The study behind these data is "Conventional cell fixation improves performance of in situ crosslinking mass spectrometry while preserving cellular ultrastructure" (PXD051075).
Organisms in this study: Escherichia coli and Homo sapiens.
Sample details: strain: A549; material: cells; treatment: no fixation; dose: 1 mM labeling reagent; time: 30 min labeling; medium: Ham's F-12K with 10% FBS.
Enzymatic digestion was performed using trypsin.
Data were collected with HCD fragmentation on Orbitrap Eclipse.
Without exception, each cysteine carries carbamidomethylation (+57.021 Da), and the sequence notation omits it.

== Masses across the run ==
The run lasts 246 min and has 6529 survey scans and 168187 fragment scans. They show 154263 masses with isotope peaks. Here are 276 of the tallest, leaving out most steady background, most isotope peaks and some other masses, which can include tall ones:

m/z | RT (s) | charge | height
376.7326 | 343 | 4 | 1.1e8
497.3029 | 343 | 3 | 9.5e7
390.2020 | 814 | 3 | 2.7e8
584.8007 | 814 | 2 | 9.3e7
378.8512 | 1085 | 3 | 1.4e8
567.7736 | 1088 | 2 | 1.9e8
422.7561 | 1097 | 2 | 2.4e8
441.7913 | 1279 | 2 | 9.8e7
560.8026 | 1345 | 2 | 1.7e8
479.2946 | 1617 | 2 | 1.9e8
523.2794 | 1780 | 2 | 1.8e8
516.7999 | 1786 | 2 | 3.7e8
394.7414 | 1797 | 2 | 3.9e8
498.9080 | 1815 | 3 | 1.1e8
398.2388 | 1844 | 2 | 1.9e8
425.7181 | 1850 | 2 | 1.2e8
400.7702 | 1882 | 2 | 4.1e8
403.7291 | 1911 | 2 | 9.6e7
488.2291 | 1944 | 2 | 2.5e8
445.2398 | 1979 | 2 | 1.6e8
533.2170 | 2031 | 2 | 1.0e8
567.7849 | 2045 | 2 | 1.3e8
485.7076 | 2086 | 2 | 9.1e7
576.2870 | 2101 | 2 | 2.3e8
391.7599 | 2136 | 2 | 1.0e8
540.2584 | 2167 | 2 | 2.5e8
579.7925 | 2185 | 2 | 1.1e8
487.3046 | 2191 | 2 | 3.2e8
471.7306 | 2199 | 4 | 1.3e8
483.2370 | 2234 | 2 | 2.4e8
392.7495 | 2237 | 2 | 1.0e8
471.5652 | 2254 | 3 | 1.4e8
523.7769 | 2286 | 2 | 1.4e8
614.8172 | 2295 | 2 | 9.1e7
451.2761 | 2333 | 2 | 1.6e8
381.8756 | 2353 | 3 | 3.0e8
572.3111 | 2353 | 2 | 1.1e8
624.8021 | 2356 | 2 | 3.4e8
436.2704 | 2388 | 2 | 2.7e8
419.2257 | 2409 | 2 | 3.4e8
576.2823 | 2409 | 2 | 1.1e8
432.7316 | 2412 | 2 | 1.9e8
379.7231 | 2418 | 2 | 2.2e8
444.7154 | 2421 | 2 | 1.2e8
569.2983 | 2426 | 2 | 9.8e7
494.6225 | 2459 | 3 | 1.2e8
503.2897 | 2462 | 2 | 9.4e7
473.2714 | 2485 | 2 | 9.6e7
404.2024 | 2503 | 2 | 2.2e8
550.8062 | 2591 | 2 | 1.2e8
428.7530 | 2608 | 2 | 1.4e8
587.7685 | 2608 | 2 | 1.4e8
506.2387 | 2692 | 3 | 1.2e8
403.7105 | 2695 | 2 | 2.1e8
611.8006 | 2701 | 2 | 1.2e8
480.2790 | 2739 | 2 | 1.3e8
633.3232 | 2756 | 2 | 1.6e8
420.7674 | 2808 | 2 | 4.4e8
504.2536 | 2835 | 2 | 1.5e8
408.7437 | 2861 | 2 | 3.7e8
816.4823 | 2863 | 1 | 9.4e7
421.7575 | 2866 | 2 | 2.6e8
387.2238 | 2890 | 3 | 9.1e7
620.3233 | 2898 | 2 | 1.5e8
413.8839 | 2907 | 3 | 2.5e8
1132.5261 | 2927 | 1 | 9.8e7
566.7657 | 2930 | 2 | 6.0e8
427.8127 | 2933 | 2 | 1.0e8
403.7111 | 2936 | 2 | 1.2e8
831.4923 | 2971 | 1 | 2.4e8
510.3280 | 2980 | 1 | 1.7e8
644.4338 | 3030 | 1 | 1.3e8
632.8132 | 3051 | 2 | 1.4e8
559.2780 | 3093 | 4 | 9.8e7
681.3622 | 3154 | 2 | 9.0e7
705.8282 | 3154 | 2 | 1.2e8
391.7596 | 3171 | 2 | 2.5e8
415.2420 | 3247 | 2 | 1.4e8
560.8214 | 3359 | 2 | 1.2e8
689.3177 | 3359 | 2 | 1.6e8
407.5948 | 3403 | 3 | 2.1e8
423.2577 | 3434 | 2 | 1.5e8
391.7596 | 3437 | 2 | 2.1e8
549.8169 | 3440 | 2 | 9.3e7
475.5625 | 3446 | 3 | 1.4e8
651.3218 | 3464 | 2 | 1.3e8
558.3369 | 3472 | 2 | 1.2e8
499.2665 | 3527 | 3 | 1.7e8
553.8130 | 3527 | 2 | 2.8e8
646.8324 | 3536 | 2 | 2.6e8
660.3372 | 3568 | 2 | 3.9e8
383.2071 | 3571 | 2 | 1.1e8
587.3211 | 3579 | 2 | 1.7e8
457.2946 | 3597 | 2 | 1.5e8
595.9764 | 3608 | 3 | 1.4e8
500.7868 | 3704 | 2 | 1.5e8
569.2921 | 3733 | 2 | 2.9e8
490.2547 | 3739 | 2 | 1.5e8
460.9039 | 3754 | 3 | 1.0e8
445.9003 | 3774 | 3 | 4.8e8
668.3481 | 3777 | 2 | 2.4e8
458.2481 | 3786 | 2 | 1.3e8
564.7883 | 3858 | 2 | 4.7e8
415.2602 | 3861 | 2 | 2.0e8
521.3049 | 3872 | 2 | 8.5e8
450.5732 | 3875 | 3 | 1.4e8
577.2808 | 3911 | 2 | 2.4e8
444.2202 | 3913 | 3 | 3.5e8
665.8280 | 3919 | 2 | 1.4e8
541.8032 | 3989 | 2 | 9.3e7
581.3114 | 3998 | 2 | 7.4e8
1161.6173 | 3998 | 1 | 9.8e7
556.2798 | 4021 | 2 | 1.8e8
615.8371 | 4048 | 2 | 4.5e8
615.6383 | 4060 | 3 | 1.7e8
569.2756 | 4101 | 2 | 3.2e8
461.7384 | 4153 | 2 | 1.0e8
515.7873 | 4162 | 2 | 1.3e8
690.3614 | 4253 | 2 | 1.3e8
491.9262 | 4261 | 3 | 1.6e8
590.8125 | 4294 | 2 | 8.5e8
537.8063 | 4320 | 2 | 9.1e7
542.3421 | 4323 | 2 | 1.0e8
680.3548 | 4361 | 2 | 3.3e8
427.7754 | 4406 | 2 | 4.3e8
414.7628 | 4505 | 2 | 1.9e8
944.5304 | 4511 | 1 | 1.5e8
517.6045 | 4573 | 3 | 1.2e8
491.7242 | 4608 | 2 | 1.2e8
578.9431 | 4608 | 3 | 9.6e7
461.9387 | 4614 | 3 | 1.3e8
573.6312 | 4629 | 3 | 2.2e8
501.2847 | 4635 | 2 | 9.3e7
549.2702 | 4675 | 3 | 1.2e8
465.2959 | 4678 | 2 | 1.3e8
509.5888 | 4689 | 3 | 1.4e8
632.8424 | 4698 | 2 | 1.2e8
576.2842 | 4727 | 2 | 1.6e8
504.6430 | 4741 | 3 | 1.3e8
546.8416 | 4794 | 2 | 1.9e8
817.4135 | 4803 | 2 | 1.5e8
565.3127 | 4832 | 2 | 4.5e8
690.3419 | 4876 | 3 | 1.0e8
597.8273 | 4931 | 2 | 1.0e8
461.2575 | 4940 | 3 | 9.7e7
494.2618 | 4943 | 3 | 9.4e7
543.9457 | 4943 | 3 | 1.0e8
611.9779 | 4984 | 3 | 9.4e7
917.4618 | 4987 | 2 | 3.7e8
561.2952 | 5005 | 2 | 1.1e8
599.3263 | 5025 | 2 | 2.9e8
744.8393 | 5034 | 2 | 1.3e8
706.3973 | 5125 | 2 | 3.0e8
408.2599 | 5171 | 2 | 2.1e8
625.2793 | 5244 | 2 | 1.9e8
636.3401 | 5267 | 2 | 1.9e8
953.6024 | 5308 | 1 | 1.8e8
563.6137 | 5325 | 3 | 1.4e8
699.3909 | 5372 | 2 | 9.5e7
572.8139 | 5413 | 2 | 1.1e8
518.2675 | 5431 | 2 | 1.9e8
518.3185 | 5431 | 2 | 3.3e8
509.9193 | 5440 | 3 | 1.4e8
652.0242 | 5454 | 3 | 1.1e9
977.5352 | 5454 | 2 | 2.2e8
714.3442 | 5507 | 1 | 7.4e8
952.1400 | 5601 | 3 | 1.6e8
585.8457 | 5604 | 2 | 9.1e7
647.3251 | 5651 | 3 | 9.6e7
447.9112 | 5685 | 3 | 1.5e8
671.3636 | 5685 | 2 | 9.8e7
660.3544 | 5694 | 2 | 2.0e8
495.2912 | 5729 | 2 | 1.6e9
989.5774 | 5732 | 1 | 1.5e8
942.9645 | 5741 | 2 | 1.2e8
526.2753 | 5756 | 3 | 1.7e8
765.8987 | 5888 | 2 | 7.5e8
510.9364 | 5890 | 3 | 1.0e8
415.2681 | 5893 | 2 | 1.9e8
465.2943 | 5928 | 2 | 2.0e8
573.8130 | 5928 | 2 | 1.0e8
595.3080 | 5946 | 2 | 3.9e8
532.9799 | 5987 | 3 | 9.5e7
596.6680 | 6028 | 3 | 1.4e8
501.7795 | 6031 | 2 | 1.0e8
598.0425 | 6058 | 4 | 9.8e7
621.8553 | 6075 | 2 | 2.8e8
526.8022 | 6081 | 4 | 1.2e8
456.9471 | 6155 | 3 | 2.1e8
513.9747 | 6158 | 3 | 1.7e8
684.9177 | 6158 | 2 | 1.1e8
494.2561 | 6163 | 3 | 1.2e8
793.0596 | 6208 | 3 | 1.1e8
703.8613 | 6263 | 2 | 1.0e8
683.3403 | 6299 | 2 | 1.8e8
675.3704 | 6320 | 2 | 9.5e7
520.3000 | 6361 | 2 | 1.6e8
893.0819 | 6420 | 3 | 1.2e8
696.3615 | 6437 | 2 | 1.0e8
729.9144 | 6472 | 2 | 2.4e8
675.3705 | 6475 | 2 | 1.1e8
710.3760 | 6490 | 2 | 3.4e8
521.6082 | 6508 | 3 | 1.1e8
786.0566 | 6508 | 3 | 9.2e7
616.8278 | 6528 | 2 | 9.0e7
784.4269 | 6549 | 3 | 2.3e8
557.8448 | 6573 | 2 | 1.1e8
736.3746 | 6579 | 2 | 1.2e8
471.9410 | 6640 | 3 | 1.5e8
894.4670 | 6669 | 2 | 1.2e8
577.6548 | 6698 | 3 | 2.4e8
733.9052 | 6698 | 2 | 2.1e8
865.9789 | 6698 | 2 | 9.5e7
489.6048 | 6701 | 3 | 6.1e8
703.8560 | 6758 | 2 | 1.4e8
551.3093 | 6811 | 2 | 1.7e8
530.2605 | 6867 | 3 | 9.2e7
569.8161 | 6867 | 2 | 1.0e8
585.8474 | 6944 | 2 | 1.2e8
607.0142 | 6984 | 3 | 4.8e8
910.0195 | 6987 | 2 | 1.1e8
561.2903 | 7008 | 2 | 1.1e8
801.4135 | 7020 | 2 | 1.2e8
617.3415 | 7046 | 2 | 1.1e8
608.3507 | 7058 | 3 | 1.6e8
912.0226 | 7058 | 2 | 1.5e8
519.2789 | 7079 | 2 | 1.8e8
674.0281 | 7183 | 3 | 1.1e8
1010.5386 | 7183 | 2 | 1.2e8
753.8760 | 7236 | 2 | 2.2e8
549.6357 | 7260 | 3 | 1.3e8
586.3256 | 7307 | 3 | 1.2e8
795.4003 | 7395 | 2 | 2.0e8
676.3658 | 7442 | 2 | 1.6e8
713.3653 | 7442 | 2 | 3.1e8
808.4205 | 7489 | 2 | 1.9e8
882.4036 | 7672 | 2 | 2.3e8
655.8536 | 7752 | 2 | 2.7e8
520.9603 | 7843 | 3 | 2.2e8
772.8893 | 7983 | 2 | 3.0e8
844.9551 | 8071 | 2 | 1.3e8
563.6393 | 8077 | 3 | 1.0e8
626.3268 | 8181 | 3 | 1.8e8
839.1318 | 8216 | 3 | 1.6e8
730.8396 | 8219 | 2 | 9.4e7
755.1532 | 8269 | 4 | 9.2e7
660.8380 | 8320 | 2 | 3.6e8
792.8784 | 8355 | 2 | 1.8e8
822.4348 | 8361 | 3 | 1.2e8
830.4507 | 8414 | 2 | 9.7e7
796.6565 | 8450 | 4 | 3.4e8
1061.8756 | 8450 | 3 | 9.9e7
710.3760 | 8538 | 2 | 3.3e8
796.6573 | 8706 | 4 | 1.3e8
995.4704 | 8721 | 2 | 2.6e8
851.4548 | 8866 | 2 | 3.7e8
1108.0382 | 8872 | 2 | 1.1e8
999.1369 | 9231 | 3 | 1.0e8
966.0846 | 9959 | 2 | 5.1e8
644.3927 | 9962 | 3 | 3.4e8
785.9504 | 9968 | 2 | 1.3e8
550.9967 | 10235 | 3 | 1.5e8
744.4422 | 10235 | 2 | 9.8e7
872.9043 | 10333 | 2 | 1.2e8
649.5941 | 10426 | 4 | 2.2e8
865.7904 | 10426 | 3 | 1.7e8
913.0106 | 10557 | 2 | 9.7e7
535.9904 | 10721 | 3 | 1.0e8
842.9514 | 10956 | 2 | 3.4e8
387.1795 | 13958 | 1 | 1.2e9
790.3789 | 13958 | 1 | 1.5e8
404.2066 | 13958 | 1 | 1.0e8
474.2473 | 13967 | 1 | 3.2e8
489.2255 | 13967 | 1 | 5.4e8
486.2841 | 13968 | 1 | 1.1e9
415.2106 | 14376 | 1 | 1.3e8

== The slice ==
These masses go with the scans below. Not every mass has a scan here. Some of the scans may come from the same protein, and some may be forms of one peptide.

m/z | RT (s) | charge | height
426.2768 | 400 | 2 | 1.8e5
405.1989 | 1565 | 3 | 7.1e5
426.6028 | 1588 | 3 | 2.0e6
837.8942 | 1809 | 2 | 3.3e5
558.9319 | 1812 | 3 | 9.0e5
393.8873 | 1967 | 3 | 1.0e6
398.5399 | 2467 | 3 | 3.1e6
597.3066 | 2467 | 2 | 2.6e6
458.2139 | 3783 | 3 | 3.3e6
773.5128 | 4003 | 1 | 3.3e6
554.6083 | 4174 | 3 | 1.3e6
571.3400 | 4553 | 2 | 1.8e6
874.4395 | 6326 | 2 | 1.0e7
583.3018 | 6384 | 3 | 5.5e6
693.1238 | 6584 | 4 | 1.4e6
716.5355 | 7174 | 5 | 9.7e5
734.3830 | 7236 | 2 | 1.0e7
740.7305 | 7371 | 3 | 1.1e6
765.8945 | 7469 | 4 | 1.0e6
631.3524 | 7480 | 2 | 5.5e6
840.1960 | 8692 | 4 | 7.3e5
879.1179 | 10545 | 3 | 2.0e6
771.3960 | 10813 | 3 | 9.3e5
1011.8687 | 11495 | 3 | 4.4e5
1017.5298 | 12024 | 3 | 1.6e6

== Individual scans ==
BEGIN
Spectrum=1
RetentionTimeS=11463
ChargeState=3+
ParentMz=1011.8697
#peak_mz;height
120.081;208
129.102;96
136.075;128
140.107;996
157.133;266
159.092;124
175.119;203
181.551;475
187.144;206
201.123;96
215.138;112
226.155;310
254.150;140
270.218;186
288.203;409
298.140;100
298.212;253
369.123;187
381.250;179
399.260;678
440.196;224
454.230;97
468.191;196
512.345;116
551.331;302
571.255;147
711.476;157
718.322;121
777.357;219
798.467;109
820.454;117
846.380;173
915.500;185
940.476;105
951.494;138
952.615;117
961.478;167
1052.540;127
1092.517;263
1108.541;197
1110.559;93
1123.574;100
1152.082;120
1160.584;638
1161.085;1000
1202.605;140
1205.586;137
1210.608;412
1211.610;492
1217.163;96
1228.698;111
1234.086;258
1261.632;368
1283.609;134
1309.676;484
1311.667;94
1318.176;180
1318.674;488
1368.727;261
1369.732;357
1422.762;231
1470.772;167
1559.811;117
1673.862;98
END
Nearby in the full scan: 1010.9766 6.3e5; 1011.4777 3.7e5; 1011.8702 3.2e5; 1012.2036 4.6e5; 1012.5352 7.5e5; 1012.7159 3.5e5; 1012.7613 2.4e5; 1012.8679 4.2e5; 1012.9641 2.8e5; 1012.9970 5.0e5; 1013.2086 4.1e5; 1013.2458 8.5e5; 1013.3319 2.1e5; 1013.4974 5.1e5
Putative IDs:
* TLK(prop)LTTPTYGDLNHLVSATMSGVTTSLR, probability 90%
From: Tubulin beta-6 chain (TUBB6, Q9BUF5)
Identified fragments:
  175.119 y(1)+
  288.203 y(2)+
  820.454 y(8)+
  951.494 y(9)+
  1052.540 y(10)+
  1123.574 y(11)+
  1210.608 y(12)+
  1309.676 y(13)+
  1422.762 y(14)+
  1559.811 y(15)+
  1673.862 y(16)+
  1160.584 y(22)++
  1261.632 y(24)++
  1318.176 y(25)++
  215.138 b(2)+
  399.260 b(3)+
  512.345 b(4)+
  381.250 b(3)-H2O+
  187.144 a(2)+
  136.075 Y immonium
  1161.085 y(22)++ M+1
  1211.610 y(12)+ M+1
  1318.674 y(25)++ M+1

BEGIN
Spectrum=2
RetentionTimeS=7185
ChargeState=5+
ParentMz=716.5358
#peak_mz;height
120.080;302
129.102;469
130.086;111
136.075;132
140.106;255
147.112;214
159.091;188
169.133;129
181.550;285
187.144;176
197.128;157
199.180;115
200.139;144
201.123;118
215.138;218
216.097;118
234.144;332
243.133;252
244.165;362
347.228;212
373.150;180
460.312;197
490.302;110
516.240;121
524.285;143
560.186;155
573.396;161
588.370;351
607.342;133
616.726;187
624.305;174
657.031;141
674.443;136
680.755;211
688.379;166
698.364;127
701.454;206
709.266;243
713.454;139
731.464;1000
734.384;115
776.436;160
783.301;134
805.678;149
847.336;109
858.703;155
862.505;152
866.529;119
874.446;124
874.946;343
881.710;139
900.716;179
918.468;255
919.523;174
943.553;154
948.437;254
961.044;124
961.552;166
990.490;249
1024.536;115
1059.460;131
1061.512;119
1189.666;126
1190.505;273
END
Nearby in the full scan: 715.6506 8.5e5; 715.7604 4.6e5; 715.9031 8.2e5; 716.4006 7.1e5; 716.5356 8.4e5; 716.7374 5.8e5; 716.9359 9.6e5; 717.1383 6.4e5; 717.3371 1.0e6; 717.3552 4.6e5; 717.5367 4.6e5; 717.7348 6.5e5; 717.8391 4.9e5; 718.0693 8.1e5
Putative IDs:
* KECEHCDCLQGFQLTHSLGGGTGSGMGTLLISK, probability 90%
From: Tubulin beta-6 chain (TUBB6, Q9BUF5)
Identified fragments:
  147.112 y(1)+
  234.144 y(2)+
  347.228 y(3)+
  460.312 y(4)+
  573.396 y(5)+
  674.443 y(6)+
  731.464 y(7)+
  862.505 y(8)+
  919.523 y(9)+
  560.186 b(8)++
  616.726 b(9)++
  680.755 b(10)++
  709.266 b(11)++
  805.678 b(21)+++
  129.102 y(1)-H2O+
  130.086 y(1)-NH3+
  713.454 y(7)-H2O+
  216.097 int(GGT)
  120.080 F immonium

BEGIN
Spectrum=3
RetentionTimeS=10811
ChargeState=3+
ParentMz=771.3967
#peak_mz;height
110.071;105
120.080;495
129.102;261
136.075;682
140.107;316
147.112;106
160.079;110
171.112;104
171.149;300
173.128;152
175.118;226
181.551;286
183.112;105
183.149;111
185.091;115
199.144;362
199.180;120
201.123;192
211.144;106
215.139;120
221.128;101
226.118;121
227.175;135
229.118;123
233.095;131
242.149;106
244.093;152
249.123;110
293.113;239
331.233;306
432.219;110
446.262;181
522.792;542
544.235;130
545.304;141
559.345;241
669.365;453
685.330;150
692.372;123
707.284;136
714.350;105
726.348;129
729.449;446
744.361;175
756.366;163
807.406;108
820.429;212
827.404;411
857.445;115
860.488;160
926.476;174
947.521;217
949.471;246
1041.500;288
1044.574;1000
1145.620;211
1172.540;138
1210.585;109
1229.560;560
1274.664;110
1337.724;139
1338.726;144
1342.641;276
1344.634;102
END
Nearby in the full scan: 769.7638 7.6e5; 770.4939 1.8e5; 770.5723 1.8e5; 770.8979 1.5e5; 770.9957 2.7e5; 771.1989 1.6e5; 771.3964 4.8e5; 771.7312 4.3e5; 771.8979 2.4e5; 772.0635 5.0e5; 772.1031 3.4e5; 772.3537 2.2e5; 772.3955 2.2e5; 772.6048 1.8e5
Putative IDs:
* MTLDTLSIYETPSMGLLDK(prop)K, probability 90%
From: Eukaryotic translation initiation factor 3 subunit B (EIF3B, P55884)
Identified fragments:
  147.112 y(1)+
  331.233 y(2)+
  446.262 y(3)+
  559.345 y(4)+
  729.449 y(6)+
  860.488 y(7)+
  947.521 y(8)+
  1044.574 y(9)+
  522.792 y(9)++
  1145.620 y(10)+
  1274.664 y(11)+
  233.095 b(2)+
  129.102 y(1)-H2O+
  744.361 b(7)-H2O+
  857.445 b(8)-H2O+
  136.075 Y immonium

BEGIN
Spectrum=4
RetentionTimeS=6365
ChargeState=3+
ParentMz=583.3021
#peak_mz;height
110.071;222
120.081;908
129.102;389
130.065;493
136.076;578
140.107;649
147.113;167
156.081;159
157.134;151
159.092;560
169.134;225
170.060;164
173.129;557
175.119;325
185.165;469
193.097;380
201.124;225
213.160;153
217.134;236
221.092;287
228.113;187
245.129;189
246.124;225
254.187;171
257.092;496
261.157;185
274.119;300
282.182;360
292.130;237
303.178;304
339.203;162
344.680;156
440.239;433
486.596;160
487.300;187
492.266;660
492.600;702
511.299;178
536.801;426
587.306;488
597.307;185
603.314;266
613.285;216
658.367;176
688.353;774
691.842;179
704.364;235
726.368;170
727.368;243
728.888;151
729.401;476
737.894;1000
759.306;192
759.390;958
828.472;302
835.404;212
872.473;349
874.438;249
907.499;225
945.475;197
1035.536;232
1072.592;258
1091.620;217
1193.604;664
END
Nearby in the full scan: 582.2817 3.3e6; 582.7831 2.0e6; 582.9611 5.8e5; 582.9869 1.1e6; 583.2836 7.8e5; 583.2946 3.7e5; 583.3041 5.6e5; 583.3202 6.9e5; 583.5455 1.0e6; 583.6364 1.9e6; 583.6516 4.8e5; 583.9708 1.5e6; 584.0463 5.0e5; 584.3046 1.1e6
Putative IDs:
* WSPK(prop)GTYLATFHQR, probability 90%
From: Eukaryotic translation initiation factor 3 subunit B (EIF3B, P55884)
Identified fragments:
  175.119 y(1)+
  303.178 y(2)+
  440.239 y(3)+
  587.306 y(4)+
  688.353 y(5)+
  344.680 y(5)++
  759.390 y(6)+
  872.473 y(7)+
  1035.536 y(8)+
  1193.604 y(10)+
  597.307 y(10)++
  737.894 y(12)++
  492.266 y(12)+++
  274.119 b(2)+
  728.888 y(12)-H2O++
  246.124 a(2)+
  254.187 int(PK(prop)-CO)
  282.182 int(PK(prop))
  339.203 int(PK(prop)G)
  603.314 int(PK(prop)GTY)
  110.071 H immonium
  120.081 F immonium
  136.076 Y immonium
  159.092 W immonium
  492.600 y(12)+++ M+1

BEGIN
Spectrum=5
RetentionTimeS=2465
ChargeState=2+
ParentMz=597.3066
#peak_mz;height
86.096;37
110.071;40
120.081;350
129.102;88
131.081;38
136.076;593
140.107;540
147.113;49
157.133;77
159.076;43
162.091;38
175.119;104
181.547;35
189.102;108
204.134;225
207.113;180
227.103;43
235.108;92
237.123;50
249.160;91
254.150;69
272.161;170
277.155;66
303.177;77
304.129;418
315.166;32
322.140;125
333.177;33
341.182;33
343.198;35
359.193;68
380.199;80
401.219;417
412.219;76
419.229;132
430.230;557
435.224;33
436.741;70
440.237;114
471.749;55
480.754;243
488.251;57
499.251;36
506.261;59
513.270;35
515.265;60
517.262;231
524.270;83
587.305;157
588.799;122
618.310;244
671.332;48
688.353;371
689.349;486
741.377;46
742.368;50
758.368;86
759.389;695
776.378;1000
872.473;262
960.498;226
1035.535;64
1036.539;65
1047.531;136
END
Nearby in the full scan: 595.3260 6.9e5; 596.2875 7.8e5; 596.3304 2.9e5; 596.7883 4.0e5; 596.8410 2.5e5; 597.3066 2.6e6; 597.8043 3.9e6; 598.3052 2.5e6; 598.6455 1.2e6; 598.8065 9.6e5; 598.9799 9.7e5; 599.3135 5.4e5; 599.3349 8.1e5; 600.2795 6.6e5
Compared with scan 4, the neutral mass is about 554.29 Da lighter. The peaks in common include that scan's y(1)+, y(2)+, y(3)+, y(4)+, y(5)+, y(6)+, y(7)+ and y(8)+.
Putative IDs:
* GTYLATFHQR, probability 99%
From: Eukaryotic translation initiation factor 3 subunit B (EIF3B, P55884)
Identified fragments:
  175.119 y(1)+
  303.177 y(2)+
  440.237 y(3)+
  587.305 y(4)+
  688.353 y(5)+
  759.389 y(6)+
  380.199 y(6)++
  872.473 y(7)+
  436.741 y(7)++
  1035.535 y(8)+
  159.076 b(2)+
  322.140 b(3)+
  435.224 b(4)+
  506.261 b(5)+
  671.332 y(5)-NH3+
  741.377 y(6)-H2O+
  742.368 y(6)-NH3+
  304.129 b(3)-H2O+
  488.251 b(5)-H2O+
  131.081 a(2)+
  588.799 precursor-NH3++
  86.096 L/I immonium
  110.071 H immonium
  120.081 F immonium
  136.076 Y immonium
  1036.539 y(8)+ M+1

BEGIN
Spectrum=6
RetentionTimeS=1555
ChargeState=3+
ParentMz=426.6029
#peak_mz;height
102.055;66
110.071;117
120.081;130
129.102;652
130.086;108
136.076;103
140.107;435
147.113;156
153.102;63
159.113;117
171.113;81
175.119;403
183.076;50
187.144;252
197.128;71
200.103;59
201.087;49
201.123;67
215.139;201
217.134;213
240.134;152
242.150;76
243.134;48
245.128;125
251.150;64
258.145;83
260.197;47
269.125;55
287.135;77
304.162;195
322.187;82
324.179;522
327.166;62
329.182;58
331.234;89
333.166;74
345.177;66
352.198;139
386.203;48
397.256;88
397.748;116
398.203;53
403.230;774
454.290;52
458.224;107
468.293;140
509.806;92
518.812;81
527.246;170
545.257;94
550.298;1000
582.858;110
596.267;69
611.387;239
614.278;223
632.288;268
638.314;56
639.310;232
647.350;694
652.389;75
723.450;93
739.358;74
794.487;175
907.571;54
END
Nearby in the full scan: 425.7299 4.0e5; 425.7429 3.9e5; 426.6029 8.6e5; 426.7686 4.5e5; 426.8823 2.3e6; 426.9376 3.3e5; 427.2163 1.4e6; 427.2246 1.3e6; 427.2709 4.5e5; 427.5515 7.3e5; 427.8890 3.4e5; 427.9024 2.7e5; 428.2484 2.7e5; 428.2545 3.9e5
Putative IDs:
* LEKLK(prop)NVIHK, probability 35%
* another sequence or form, probability 65%
From: Eukaryotic translation initiation factor 3 subunit B (EIF3B, P55884), if the peptide is right
Identified fragments:
  147.113 y(1)+
  397.256 y(3)+
  794.487 y(6)+
  397.748 y(6)++
  907.571 y(7)+
  454.290 y(7)++
  582.858 y(9)++
  243.134 b(2)+
  129.102 y(1)-H2O+
  130.086 y(1)-NH3+
  215.139 a(2)+
  102.055 E immonium
  110.071 H immonium

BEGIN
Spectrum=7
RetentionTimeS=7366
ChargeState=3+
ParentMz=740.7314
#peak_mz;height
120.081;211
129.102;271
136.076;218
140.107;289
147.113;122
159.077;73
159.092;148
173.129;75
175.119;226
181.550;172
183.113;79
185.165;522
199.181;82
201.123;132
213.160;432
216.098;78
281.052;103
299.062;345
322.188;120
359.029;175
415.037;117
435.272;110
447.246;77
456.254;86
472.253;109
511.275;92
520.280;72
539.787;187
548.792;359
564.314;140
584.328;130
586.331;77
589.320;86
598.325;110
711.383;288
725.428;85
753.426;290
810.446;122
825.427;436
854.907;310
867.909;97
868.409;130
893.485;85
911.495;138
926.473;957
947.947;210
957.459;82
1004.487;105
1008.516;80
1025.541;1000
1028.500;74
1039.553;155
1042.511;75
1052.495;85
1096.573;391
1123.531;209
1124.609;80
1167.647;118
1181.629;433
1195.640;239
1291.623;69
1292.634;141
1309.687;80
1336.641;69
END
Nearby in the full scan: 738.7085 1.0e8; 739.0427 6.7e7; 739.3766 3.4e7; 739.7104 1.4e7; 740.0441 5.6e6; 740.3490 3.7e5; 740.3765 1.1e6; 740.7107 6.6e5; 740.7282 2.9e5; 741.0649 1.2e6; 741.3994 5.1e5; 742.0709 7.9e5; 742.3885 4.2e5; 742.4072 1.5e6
Putative IDs:
* VDRTPK(prop)GTQGVVTNFEIFR, probability 90%
From: Eukaryotic translation initiation factor 3 subunit B (EIF3B, P55884)
Identified fragments:
  175.119 y(1)+
  322.188 y(2)+
  435.272 y(3)+
  564.314 y(4)+
  711.383 y(5)+
  825.427 y(6)+
  926.473 y(7)+
  1025.541 y(8)+
  1124.609 y(9)+
  1181.629 y(10)+
  1309.687 y(11)+
  472.253 b(4)+
  753.426 b(6)+
  810.446 b(7)+
  911.495 b(8)+
  456.254 b(8)++
  1039.553 b(9)+
  520.280 b(9)++
  1096.573 b(10)+
  548.792 b(10)++
  1195.640 b(11)+
  598.325 b(11)++
  1008.516 y(8)-NH3+
  893.485 b(8)-H2O+
  447.246 b(8)-H2O++
  511.275 b(9)-H2O++
  539.787 b(10)-H2O++
  589.320 b(11)-H2O++
  725.428 a(6)+
  1167.647 a(11)+
  159.077 int(GT)
  173.129 int(VT-CO)
  183.113 int(VT-H2O)
  201.123 int(VT)
  216.098 int(TN)
  120.081 F immonium

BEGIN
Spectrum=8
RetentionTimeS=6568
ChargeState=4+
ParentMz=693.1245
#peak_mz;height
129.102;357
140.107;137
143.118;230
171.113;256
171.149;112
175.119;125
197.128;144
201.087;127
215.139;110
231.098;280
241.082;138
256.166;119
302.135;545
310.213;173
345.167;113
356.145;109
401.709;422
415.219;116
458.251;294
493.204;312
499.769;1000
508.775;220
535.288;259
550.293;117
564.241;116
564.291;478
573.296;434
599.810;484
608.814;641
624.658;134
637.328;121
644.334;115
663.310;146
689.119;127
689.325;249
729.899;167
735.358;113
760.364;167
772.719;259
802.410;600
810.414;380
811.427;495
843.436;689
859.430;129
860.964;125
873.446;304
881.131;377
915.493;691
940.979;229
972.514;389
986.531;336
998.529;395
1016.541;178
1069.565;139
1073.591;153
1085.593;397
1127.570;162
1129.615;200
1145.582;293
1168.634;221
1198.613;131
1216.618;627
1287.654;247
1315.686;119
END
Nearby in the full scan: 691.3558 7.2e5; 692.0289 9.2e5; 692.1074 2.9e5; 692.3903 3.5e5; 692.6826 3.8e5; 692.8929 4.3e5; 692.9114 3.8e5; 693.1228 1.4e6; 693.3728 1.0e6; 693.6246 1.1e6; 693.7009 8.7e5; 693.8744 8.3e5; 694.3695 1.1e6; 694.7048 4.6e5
Putative IDs: no reliable match

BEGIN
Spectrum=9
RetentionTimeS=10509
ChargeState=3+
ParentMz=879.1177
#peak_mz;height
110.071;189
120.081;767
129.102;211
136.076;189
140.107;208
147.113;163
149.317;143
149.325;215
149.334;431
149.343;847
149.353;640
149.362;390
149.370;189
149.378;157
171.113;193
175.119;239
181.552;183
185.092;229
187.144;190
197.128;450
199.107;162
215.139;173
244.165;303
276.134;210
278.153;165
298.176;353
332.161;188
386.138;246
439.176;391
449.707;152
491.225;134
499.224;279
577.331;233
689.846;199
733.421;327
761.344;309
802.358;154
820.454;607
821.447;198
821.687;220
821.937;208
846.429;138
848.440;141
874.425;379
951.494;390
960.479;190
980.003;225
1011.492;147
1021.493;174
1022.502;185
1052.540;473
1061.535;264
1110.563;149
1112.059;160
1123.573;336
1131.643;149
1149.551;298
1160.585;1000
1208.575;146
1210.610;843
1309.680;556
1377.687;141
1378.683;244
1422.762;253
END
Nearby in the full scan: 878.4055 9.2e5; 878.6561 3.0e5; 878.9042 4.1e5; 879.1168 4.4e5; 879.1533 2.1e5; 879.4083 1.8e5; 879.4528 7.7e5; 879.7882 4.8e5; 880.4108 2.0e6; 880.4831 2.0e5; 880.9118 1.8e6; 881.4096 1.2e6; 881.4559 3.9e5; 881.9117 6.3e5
Against scan 1, this peptide measures about 398.26 Da lighter. The peaks in common include that scan's y(8)+, y(9)+, y(10)+, y(11)+, y(12)+, y(13)+, y(14)+ and y(22)++.
Putative IDs:
* LTTPTYGDLNHLVSATMSGVTTSLR, probability 99%
From: Tubulin beta-6 chain (TUBB6, Q9BUF5)
Identified fragments:
  175.119 y(1)+
  577.331 y(5)+
  733.421 y(7)+
  820.454 y(8)+
  951.494 y(9)+
  1052.540 y(10)+
  1123.573 y(11)+
  1210.610 y(12)+
  1309.680 y(13)+
  1422.762 y(14)+
  980.003 y(19)++
  1061.535 y(20)++
  1112.059 y(21)++
  1160.585 y(22)++
  215.139 b(2)+
  197.128 b(2)-H2O+
  298.176 b(3)-H2O+
  1021.493 b(20)-NH3++
  187.144 a(2)+
  171.113 int(TP-CO)
  199.107 int(TP)
  110.071 H immonium
  136.076 Y immonium

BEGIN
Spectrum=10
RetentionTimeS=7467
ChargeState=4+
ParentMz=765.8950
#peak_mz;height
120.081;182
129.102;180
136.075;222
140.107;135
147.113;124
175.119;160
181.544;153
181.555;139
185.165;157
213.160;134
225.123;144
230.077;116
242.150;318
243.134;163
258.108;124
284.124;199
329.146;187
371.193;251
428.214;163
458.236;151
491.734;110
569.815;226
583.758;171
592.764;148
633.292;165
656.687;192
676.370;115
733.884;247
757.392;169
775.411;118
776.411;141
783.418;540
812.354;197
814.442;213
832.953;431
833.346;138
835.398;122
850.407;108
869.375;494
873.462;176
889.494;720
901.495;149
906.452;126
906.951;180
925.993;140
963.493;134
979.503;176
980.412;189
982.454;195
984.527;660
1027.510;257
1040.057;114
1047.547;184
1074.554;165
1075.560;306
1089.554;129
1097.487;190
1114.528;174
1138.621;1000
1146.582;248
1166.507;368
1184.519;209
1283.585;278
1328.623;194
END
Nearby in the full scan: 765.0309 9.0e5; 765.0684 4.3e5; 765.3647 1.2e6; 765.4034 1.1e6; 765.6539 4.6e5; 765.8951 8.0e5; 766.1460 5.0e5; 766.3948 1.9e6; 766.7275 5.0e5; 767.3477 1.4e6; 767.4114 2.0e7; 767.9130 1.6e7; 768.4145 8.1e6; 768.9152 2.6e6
Putative IDs:
* DRPQEADGIDSVIVVDNVPQVGPDRLEK, probability 90%
From: Eukaryotic translation initiation factor 3 subunit B (EIF3B, P55884)
Identified fragments:
  147.113 y(1)+
  814.442 y(7)+
  1138.621 y(10)+
  569.815 y(10)++
  676.370 y(12)++
  733.884 y(13)++
  783.418 y(14)++
  832.953 y(15)++
  889.494 y(16)++
  1040.057 y(19)++
  812.354 b(7)+
  869.375 b(8)+
  982.454 b(9)+
  491.734 b(9)++
  1097.487 b(10)+
  1184.519 b(11)+
  592.764 b(11)++
  1283.585 b(12)+
  129.102 y(1)-H2O+
  1166.507 b(11)-H2O+
  583.758 b(11)-H2O++
  633.292 b(12)-H2O++
  185.165 int(VI-CO)
  213.160 int(VI)
  225.123 int(LE-H2O)
  230.077 int(DN)
  243.134 int(LE)
  258.108 int(QE)
  329.146 int(QEA)
  428.214 int(VVDN)

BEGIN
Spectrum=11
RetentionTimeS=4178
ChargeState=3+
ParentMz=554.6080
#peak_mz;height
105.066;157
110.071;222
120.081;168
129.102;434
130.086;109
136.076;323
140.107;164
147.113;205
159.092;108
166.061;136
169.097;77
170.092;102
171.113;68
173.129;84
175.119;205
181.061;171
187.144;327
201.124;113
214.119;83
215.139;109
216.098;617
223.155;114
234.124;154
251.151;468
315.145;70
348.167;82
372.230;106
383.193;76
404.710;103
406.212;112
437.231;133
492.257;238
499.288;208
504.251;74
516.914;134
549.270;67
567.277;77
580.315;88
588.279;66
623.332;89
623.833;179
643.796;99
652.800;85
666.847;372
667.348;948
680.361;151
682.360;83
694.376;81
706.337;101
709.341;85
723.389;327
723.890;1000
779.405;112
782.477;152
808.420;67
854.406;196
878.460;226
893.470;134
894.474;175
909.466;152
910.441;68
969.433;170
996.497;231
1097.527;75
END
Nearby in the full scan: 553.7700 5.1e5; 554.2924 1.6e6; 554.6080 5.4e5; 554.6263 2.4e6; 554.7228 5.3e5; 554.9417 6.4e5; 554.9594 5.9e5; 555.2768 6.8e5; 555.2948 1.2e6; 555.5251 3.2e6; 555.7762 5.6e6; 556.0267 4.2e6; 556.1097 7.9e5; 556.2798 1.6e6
Putative IDs:
* LHWQKN(deam)GDYLCVK, probability 99%
From: Eukaryotic translation initiation factor 3 subunit B (EIF3B, P55884)
Identified fragments:
  147.113 y(1)+
  406.212 y(3)+
  682.360 y(5)+
  854.406 y(7)+
  969.433 y(8)+
  1097.527 y(9)+
  549.270 y(9)++
  706.337 y(11)++
  516.914 y(12)+++
  251.151 b(2)+
  437.231 b(3)+
  808.420 b(6)+
  404.710 b(6)++
  129.102 y(1)-H2O+
  130.086 y(1)-NH3+
  223.155 a(2)+
  110.071 H immonium
  136.076 Y immonium
  159.092 W immonium

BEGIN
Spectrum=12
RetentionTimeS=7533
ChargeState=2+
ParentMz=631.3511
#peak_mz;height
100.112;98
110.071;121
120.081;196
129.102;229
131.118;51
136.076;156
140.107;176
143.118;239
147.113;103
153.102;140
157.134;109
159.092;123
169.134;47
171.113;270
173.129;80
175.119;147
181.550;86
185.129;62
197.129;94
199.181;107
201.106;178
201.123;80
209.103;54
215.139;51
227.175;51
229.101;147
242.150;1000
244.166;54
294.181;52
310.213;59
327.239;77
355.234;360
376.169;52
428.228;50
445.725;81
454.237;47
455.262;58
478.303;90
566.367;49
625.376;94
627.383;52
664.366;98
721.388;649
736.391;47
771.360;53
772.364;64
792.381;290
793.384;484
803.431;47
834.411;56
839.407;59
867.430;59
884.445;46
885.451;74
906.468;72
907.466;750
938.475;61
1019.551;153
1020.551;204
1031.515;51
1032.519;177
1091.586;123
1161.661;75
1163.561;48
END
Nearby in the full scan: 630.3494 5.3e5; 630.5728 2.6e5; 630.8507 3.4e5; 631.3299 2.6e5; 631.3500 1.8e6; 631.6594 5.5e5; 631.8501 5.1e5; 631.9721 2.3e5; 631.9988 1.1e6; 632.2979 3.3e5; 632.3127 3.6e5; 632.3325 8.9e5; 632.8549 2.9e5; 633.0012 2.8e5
Putative IDs:
* GIALWGGEK(prop)FK, probability 90%
From: Eukaryotic translation initiation factor 3 subunit B (EIF3B, P55884)
Identified fragments:
  147.113 y(1)+
  294.181 y(2)+
  478.303 y(3)+
  664.366 y(5)+
  721.388 y(6)+
  907.466 y(7)+
  454.237 y(7)++
  1020.551 y(8)+
  1091.586 y(9)+
  171.113 b(2)+
  242.150 b(3)+
  355.234 b(4)+
  129.102 y(1)-H2O+
  445.725 y(7)-NH3++
  153.102 b(2)-H2O+
  143.118 a(2)+
  327.239 a(4)+
  157.134 int(IA-CO)
  185.129 int(IA)
  428.228 int(ALWG)
  120.081 F immonium
  159.092 W immonium

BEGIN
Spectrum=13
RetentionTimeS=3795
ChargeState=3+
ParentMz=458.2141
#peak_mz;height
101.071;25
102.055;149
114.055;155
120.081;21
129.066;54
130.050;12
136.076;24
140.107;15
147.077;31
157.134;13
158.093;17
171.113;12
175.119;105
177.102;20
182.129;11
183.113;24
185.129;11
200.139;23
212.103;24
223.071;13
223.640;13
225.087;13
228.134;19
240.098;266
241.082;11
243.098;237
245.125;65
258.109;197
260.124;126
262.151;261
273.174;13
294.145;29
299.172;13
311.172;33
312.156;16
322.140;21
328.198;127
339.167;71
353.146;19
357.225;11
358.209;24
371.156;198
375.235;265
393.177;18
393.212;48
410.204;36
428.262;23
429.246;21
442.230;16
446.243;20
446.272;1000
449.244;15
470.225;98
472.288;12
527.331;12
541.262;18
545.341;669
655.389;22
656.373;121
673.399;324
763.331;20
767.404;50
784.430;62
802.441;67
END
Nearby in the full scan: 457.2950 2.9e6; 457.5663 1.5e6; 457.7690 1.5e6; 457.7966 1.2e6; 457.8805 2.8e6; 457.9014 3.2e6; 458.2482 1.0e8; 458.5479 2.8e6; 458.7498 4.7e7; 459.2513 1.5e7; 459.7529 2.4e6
Putative IDs: no reliable match

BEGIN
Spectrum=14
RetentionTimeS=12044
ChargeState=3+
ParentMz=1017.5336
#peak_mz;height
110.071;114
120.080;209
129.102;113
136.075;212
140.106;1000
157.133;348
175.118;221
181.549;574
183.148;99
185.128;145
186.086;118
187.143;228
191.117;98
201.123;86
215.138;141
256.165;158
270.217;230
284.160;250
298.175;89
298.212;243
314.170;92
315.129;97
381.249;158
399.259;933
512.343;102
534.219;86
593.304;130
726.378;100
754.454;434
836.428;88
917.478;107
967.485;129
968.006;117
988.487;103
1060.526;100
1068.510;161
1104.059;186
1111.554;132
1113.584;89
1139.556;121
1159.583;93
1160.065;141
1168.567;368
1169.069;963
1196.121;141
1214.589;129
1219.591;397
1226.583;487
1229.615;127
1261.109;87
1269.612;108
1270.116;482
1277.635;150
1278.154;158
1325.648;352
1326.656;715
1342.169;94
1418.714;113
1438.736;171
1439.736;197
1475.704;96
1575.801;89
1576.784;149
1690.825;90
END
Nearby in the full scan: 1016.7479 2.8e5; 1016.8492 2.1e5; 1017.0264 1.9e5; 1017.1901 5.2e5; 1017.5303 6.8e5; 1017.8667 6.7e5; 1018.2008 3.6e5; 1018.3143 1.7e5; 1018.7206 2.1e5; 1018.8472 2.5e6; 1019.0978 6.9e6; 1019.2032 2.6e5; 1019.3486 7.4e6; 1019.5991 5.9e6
Putative IDs:
* TLK(prop)LTTPTYGDLN(deam)HLVSATM(ox)SGVTTSLR, probability 35%
* another sequence or form, probability 65%
From: Tubulin beta-6 chain (TUBB6, Q9BUF5), if the peptide is right
Identified fragments:
  175.118 y(1)+
  967.485 y(9)+
  1139.556 y(11)+
  1438.736 y(14)+
  1575.801 y(15)+
  1690.825 y(16)+
  988.487 y(19)++
  1169.069 y(22)++
  1219.591 y(23)++
  1270.116 y(24)++
  1326.656 y(25)++
  1418.714 y(26)++
  215.138 b(2)+
  399.259 b(3)+
  512.343 b(4)+
  1159.583 b(21)++
  1160.065 y(22)-H2O++
  1261.109 y(24)-H2O++
  381.249 b(3)-H2O+
  187.143 a(2)+
  201.123 int(VT)
  270.217 int(LK(prop)-CO)
  298.212 int(LK(prop))
  534.219 int(PTYGD)
  110.071 H immonium
  136.075 Y immonium
  1439.736 y(14)+ M+1

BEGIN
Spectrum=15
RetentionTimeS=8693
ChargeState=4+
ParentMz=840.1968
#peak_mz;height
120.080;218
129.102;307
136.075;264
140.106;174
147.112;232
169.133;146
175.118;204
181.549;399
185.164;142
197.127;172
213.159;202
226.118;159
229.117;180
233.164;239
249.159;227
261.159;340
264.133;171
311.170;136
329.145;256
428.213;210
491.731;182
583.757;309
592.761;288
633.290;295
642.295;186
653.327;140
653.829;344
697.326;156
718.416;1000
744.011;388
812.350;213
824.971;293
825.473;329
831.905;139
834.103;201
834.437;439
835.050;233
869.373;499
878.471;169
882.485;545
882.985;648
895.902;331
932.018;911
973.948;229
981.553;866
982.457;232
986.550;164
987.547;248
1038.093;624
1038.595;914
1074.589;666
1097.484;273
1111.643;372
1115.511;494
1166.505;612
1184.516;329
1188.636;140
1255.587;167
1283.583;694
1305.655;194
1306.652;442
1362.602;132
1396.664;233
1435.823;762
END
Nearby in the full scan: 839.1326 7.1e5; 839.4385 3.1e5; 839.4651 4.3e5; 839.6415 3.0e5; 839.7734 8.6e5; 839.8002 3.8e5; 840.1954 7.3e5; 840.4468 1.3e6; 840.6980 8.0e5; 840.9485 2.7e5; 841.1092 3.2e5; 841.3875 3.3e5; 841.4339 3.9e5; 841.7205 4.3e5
Putative IDs:
* DRPQEADGIDSVIVVDNVPQVGPDRLEK(prop)LK, probability 35%
* another sequence or form, probability 65%
From: Eukaryotic translation initiation factor 3 subunit B (EIF3B, P55884), if the peptide is right
Identified fragments:
  147.112 y(1)+
  1111.643 y(9)+
  1435.823 y(12)+
  718.416 y(12)++
  824.971 y(14)++
  882.485 y(15)++
  932.018 y(16)++
  981.553 y(17)++
  1038.093 y(18)++
  697.326 b(6)+
  812.350 b(7)+
  869.373 b(8)+
  982.457 b(9)+
  491.731 b(9)++
  1097.484 b(10)+
  1184.516 b(11)+
  592.761 b(11)++
  1283.583 b(12)+
  642.295 b(12)++
  1396.664 b(13)+
  129.102 y(1)-H2O+
  1166.505 b(11)-H2O+
  583.757 b(11)-H2O++
  633.290 b(12)-H2O++
  1255.587 a(12)+
  169.133 int(VP-CO)
  185.164 int(VI-CO)
  197.127 int(VP)
  213.159 int(VI)
  226.118 int(PQ)
  229.117 int(ID)
  311.170 int(NVP)
  329.145 int(QEA)
  428.213 int(VVDN)
  825.473 y(14)++ M+1
  882.985 y(15)++ M+1
  1038.595 y(18)++ M+1

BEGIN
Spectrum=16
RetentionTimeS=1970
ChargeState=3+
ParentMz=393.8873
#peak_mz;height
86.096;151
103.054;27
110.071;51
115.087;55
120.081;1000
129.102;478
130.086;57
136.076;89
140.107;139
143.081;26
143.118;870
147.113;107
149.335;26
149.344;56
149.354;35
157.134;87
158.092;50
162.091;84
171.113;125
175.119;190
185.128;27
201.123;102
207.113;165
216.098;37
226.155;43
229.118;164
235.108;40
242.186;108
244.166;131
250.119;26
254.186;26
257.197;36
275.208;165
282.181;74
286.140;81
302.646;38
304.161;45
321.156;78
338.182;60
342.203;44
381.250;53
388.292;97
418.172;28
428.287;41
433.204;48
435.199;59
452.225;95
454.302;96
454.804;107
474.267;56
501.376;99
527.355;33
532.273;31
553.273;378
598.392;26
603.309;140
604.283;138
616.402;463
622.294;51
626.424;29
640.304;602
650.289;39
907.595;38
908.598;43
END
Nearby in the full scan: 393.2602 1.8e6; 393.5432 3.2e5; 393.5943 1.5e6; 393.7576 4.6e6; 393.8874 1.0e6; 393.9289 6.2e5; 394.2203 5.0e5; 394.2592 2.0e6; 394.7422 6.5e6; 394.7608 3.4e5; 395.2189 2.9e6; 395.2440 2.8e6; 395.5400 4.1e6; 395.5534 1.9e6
Putative IDs:
* AK(prop)HLAAVEER, probability 35%
* another sequence or form, probability 65%
From: SWI/SNF complex subunit SMARCC2 (SMARCC2, Q8TAQ2) (or a close relative), if the peptide is right
Identified fragments:
  175.119 y(1)+
  304.161 y(2)+
  433.204 y(3)+
  532.273 y(4)+
  603.309 y(5)+
  158.092 y(1)-NH3+
  86.096 L/I immonium
  110.071 H immonium

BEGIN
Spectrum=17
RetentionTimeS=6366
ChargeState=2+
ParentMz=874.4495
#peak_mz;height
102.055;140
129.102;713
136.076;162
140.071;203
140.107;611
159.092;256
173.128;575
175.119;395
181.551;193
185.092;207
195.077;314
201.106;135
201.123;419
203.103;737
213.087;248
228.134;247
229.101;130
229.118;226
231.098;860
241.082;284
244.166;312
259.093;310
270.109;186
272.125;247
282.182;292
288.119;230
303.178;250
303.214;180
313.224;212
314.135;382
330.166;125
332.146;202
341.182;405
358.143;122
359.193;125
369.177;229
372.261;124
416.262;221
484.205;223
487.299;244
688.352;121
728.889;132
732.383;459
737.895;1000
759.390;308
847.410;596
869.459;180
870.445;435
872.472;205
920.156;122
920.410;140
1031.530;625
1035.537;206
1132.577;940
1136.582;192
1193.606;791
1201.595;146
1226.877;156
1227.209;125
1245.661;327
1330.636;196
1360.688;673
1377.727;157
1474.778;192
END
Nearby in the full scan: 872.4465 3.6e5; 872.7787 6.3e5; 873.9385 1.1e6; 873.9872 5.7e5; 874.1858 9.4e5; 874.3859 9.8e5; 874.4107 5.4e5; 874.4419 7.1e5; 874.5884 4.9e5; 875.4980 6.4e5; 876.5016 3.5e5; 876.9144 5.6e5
Same neutral mass as scan 4, at another charge and at about the same time. Shared peaks include that scan's y(1)+, y(2)+, y(5)+, y(6)+, y(7)+, y(8)+, y(10)+ and y(12)++.
Putative IDs:
* WSPK(prop)GTYLATFHQR, probability 90%
From: Eukaryotic translation initiation factor 3 subunit B (EIF3B, P55884)
Identified fragments:
  175.119 y(1)+
  303.178 y(2)+
  688.352 y(5)+
  759.390 y(6)+
  872.472 y(7)+
  1035.537 y(8)+
  1136.582 y(9)+
  1193.606 y(10)+
  1377.727 y(11)+
  1474.778 y(12)+
  737.895 y(12)++
  728.889 y(12)-H2O++
  136.076 Y immonium
  159.092 W immonium

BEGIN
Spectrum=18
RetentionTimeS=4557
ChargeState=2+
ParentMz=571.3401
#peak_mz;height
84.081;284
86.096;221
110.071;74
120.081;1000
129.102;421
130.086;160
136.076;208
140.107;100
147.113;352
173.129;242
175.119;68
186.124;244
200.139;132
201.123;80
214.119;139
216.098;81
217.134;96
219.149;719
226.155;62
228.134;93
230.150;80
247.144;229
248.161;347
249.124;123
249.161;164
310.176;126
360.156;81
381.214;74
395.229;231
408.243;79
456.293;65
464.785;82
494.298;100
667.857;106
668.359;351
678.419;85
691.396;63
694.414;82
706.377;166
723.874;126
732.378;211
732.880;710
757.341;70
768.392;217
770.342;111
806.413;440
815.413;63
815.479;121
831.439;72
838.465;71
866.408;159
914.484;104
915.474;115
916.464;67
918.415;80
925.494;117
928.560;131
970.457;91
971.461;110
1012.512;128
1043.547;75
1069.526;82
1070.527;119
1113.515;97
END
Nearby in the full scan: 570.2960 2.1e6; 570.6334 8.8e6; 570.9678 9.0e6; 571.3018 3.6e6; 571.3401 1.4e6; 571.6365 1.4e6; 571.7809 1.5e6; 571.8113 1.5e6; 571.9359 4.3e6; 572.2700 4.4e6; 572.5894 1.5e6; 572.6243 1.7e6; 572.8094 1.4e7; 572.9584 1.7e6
Putative IDs:
* NVIHK(prop)IFSK, probability 90%
From: Eukaryotic translation initiation factor 3 subunit B (EIF3B, P55884)
Identified fragments:
  147.113 y(1)+
  381.214 y(3)+
  494.298 y(4)+
  678.419 y(5)+
  815.479 y(6)+
  408.243 y(6)++
  928.560 y(7)+
  464.785 y(7)++
  214.119 b(2)+
  129.102 y(1)-H2O+
  130.086 y(1)-NH3+
  310.176 b(3)-NH3+
  186.124 a(2)+
  84.081 K-NH3 immonium
  86.096 L/I immonium
  110.071 H immonium
  120.081 F immonium

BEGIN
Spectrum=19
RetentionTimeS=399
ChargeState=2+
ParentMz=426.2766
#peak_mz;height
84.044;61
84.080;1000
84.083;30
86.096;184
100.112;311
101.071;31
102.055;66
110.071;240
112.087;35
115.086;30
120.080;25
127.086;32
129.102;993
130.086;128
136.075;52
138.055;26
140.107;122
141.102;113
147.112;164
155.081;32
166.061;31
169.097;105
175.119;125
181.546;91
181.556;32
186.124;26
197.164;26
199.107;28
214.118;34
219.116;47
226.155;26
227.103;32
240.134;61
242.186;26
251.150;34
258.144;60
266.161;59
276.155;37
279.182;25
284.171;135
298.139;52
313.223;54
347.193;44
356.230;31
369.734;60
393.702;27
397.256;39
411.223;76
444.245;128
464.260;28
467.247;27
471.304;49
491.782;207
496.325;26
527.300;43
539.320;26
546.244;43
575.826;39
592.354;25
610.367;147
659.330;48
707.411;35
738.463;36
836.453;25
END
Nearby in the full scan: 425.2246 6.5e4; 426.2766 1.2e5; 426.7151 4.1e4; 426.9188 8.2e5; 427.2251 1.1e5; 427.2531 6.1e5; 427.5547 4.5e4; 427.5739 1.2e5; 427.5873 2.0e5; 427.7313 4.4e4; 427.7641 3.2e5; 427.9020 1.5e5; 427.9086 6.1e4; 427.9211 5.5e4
Putative IDs:
* LKNVIHK, probability 99%
From: Eukaryotic translation initiation factor 3 subunit B (EIF3B, P55884)
Identified fragments:
  147.112 y(1)+
  284.171 y(2)+
  397.256 y(3)+
  496.325 y(4)+
  610.367 y(5)+
  738.463 y(6)+
  369.734 y(6)++
  242.186 b(2)+
  356.230 b(3)+
  129.102 y(1)-H2O+
  130.086 y(1)-NH3+
  266.161 y(2)-H2O+
  464.260 int(NVIH)
  84.080 K-NH3 immonium
  86.096 L/I immonium
  110.071 H immonium

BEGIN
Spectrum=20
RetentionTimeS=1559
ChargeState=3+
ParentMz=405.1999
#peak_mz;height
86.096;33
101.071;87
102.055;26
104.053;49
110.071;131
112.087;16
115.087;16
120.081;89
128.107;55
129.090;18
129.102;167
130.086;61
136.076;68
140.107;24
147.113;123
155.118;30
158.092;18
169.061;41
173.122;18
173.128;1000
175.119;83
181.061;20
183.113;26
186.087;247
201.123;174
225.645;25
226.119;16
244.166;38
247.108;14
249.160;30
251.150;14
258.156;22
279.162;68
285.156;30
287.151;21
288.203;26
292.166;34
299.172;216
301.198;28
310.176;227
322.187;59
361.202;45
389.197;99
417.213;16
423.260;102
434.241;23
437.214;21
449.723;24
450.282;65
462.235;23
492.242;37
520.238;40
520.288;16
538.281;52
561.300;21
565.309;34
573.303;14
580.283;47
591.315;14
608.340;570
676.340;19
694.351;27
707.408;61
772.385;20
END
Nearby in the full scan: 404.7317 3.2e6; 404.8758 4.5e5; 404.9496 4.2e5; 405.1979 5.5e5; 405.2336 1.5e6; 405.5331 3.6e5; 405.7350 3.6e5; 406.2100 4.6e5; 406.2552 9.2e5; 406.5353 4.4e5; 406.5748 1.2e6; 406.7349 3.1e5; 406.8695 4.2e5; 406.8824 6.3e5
Putative IDs:
* RTMMEDFRK, probability 90%
From: Eukaryotic translation initiation factor 3 subunit B (EIF3B, P55884)
Identified fragments:
  147.113 y(1)+
  450.282 y(3)+
  225.645 y(3)++
  565.309 y(4)+
  694.351 y(5)+
  258.156 b(2)+
  389.197 b(3)+
  520.238 b(4)+
  129.102 y(1)-H2O+
  130.086 y(1)-NH3+
  676.340 y(5)-H2O+
  361.202 a(3)+
  492.242 a(4)+
  102.055 E immonium
  104.053 M immonium
  112.087 R-NH3 immonium
  120.081 F immonium

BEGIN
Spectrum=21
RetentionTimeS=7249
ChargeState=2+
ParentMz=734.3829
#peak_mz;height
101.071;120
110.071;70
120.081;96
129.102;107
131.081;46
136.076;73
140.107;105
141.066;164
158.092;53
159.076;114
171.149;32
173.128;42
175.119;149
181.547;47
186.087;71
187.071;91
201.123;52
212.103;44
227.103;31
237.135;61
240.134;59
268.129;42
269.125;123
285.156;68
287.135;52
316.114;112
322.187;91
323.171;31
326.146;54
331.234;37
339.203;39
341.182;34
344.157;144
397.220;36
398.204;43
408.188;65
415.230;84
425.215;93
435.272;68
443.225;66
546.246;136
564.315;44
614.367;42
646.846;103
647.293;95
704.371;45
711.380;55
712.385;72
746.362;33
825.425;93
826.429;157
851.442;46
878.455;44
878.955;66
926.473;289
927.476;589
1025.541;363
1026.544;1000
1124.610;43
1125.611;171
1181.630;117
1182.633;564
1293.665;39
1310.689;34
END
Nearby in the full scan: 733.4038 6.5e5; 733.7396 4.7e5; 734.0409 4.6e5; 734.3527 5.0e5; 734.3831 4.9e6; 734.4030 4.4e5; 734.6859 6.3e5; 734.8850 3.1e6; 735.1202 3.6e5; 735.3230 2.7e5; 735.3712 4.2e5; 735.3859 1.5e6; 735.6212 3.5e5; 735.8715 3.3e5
Compared with scan 7, the neutral mass is about 752.42 Da lighter. The peaks in common include scan 7's y(3)+, y(4)+, y(5)+, y(6)+, y(7)+, y(8)+, y(9)+ and y(10)+. Shifted by that mass: that scan's b(8)+ to 159.076 (b(2)+ here), b(9)+ to 287.135 (b(3)+ here), b(10)+ to 344.157 (b(4)+ here), b(11)+ to 443.225 (b(5)+ here).
Putative IDs:
* GTQGVVTNFEIFR, probability 99%
From: Eukaryotic translation initiation factor 3 subunit B (EIF3B, P55884)
Identified fragments:
  175.119 y(1)+
  322.187 y(2)+
  435.272 y(3)+
  564.315 y(4)+
  711.380 y(5)+
  825.425 y(6)+
  926.473 y(7)+
  1025.541 y(8)+
  1124.610 y(9)+
  1181.630 y(10)+
  159.076 b(2)+
  287.135 b(3)+
  344.157 b(4)+
  443.225 b(5)+
  158.092 y(1)-NH3+
  141.066 b(2)-H2O+
  269.125 b(3)-H2O+
  326.146 b(4)-H2O+
  425.215 b(5)-H2O+
  131.081 a(2)+
  415.230 a(5)+
  285.156 int(QGV)
  101.071 Q immonium
  120.081 F immonium

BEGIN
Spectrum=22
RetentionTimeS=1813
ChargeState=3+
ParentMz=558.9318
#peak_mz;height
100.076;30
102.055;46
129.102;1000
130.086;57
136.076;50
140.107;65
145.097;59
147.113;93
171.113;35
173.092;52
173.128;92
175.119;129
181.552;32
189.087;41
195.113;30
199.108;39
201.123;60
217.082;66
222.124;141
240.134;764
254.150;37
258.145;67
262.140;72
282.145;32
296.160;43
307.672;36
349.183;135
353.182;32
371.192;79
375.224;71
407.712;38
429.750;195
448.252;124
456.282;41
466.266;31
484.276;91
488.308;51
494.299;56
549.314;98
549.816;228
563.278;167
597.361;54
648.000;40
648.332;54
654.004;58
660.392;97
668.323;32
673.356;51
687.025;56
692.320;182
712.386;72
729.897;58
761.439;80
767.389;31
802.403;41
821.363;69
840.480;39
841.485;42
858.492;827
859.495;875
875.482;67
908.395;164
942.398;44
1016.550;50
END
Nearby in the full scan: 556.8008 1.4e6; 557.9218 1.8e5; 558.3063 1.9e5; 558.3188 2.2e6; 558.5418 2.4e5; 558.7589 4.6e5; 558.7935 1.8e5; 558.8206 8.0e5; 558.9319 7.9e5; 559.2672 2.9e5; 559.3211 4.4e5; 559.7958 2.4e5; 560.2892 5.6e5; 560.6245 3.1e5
Putative IDs:
* YKSTTSVSEEDVSSR, probability 90%
From: PRKC apoptosis WT1 regulator protein (PAWR, Q96IZ0)
Identified fragments:
  175.119 y(1)+
  349.183 y(3)+
  448.252 y(4)+
  563.278 y(5)+
  282.145 y(5)++
  692.320 y(6)+
  821.363 y(7)+
  908.395 y(8)+
  668.323 b(6)+
  767.389 b(7)+
  102.055 E immonium
  136.076 Y immonium

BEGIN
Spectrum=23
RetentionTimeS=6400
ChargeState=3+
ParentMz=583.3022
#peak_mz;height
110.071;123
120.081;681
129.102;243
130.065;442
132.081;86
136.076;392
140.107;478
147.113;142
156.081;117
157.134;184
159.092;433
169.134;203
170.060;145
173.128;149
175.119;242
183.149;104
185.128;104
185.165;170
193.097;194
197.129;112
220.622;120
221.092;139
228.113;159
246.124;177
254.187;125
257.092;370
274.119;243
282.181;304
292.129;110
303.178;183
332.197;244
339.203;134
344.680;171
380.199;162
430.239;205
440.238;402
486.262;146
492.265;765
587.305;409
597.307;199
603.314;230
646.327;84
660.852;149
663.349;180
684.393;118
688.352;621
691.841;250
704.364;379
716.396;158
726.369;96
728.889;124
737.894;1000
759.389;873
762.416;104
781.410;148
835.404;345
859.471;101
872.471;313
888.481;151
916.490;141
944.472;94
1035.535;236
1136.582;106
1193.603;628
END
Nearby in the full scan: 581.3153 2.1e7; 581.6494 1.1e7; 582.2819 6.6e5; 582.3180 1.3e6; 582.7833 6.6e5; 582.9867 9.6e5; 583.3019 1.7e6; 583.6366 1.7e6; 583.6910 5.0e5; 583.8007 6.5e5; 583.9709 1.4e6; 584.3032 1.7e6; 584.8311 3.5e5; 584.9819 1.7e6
Same precursor as scan 4. Shared peaks include scan 4's y(5)++, y(6)+, y(7)+, y(8)+, y(10)+, y(10)++, y(12)++ and y(12)+++.
Putative IDs:
* WSPK(prop)GTYLATFHQR, probability 90%
From: Eukaryotic translation initiation factor 3 subunit B (EIF3B, P55884)
Identified fragments:
  175.119 y(1)+
  303.178 y(2)+
  440.238 y(3)+
  220.622 y(3)++
  587.305 y(4)+
  688.352 y(5)+
  344.680 y(5)++
  759.389 y(6)+
  380.199 y(6)++
  872.471 y(7)+
  1035.535 y(8)+
  1136.582 y(9)+
  1193.603 y(10)+
  597.307 y(10)++
  737.894 y(12)++
  492.265 y(12)+++
  781.410 y(13)++
  274.119 b(2)+
  728.889 y(12)-H2O++
  646.327 b(11)-NH3++
  246.124 a(2)+
  157.134 int(LA-CO)
  185.128 int(LA)
  254.187 int(PK(prop)-CO)
  282.181 int(PK(prop))
  339.203 int(PK(prop)G)
  603.314 int(PK(prop)GTY)
  716.396 int(PK(prop)GTYL)
  110.071 H immonium
  120.081 F immonium
  136.076 Y immonium
  159.092 W immonium

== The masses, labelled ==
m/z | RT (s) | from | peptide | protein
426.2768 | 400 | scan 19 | LKNVIHK | EIF3B
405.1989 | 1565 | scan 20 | RTMMEDFRK | EIF3B
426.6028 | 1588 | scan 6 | LEKLK(prop)NVIHK (only a guess) | EIF3B, if the peptide is right
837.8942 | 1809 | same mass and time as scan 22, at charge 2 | YKSTTSVSEEDVSSR | PAWR
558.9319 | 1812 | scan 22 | YKSTTSVSEEDVSSR | PAWR
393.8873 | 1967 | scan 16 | AK(prop)HLAAVEER (only a guess) | SMARCC2 (or a close relative), if the peptide is right
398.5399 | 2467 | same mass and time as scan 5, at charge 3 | GTYLATFHQR | EIF3B
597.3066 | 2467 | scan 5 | GTYLATFHQR | EIF3B
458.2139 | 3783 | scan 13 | unassigned | -
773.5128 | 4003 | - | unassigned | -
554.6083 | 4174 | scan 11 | LHWQKN(deam)GDYLCVK | EIF3B
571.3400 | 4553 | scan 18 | NVIHK(prop)IFSK | EIF3B
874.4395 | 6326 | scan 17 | WSPK(prop)GTYLATFHQR | EIF3B
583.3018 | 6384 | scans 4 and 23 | WSPK(prop)GTYLATFHQR | EIF3B
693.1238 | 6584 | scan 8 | unassigned | -
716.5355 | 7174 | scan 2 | KECEHCDCLQGFQLTHSLGGGTGSGMGTLLISK | TUBB6
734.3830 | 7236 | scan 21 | GTQGVVTNFEIFR | EIF3B
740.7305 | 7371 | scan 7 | VDRTPK(prop)GTQGVVTNFEIFR | EIF3B
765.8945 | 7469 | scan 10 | DRPQEADGIDSVIVVDNVPQVGPDRLEK | EIF3B
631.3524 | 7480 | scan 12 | GIALWGGEK(prop)FK | EIF3B
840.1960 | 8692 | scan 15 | DRPQEADGIDSVIVVDNVPQVGPDRLEK(prop)LK (only a guess) | EIF3B, if the peptide is right
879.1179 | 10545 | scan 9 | LTTPTYGDLNHLVSATMSGVTTSLR | TUBB6
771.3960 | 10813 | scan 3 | MTLDTLSIYETPSMGLLDK(prop)K | EIF3B
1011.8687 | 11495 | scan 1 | TLK(prop)LTTPTYGDLNHLVSATMSGVTTSLR | TUBB6
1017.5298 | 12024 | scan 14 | TLK(prop)LTTPTYGDLN(deam)HLVSATM(ox)SGVTTSLR (only a guess) | TUBB6, if the peptide is right

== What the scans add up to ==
- Scans 1, 2 and 9: 3 peptides of Tubulin beta-6 chain (TUBB6, Q9BUF5). These scans cover residues 122-154 and 214-241 of its 446 residues. Scan 14 may belong here too.
- Scans 3, 4, 5, 7, 10, 11, 12, 17, 18, 19, 20, 21 and 23: 11 peptides of Eukaryotic translation initiation factor 3 subunit B (EIF3B, P55884). These scans cover residues 175-213, 342-366, 441-460, 517-548 and 751-759 of its 814 residues. Scans 6 and 15 may belong here too.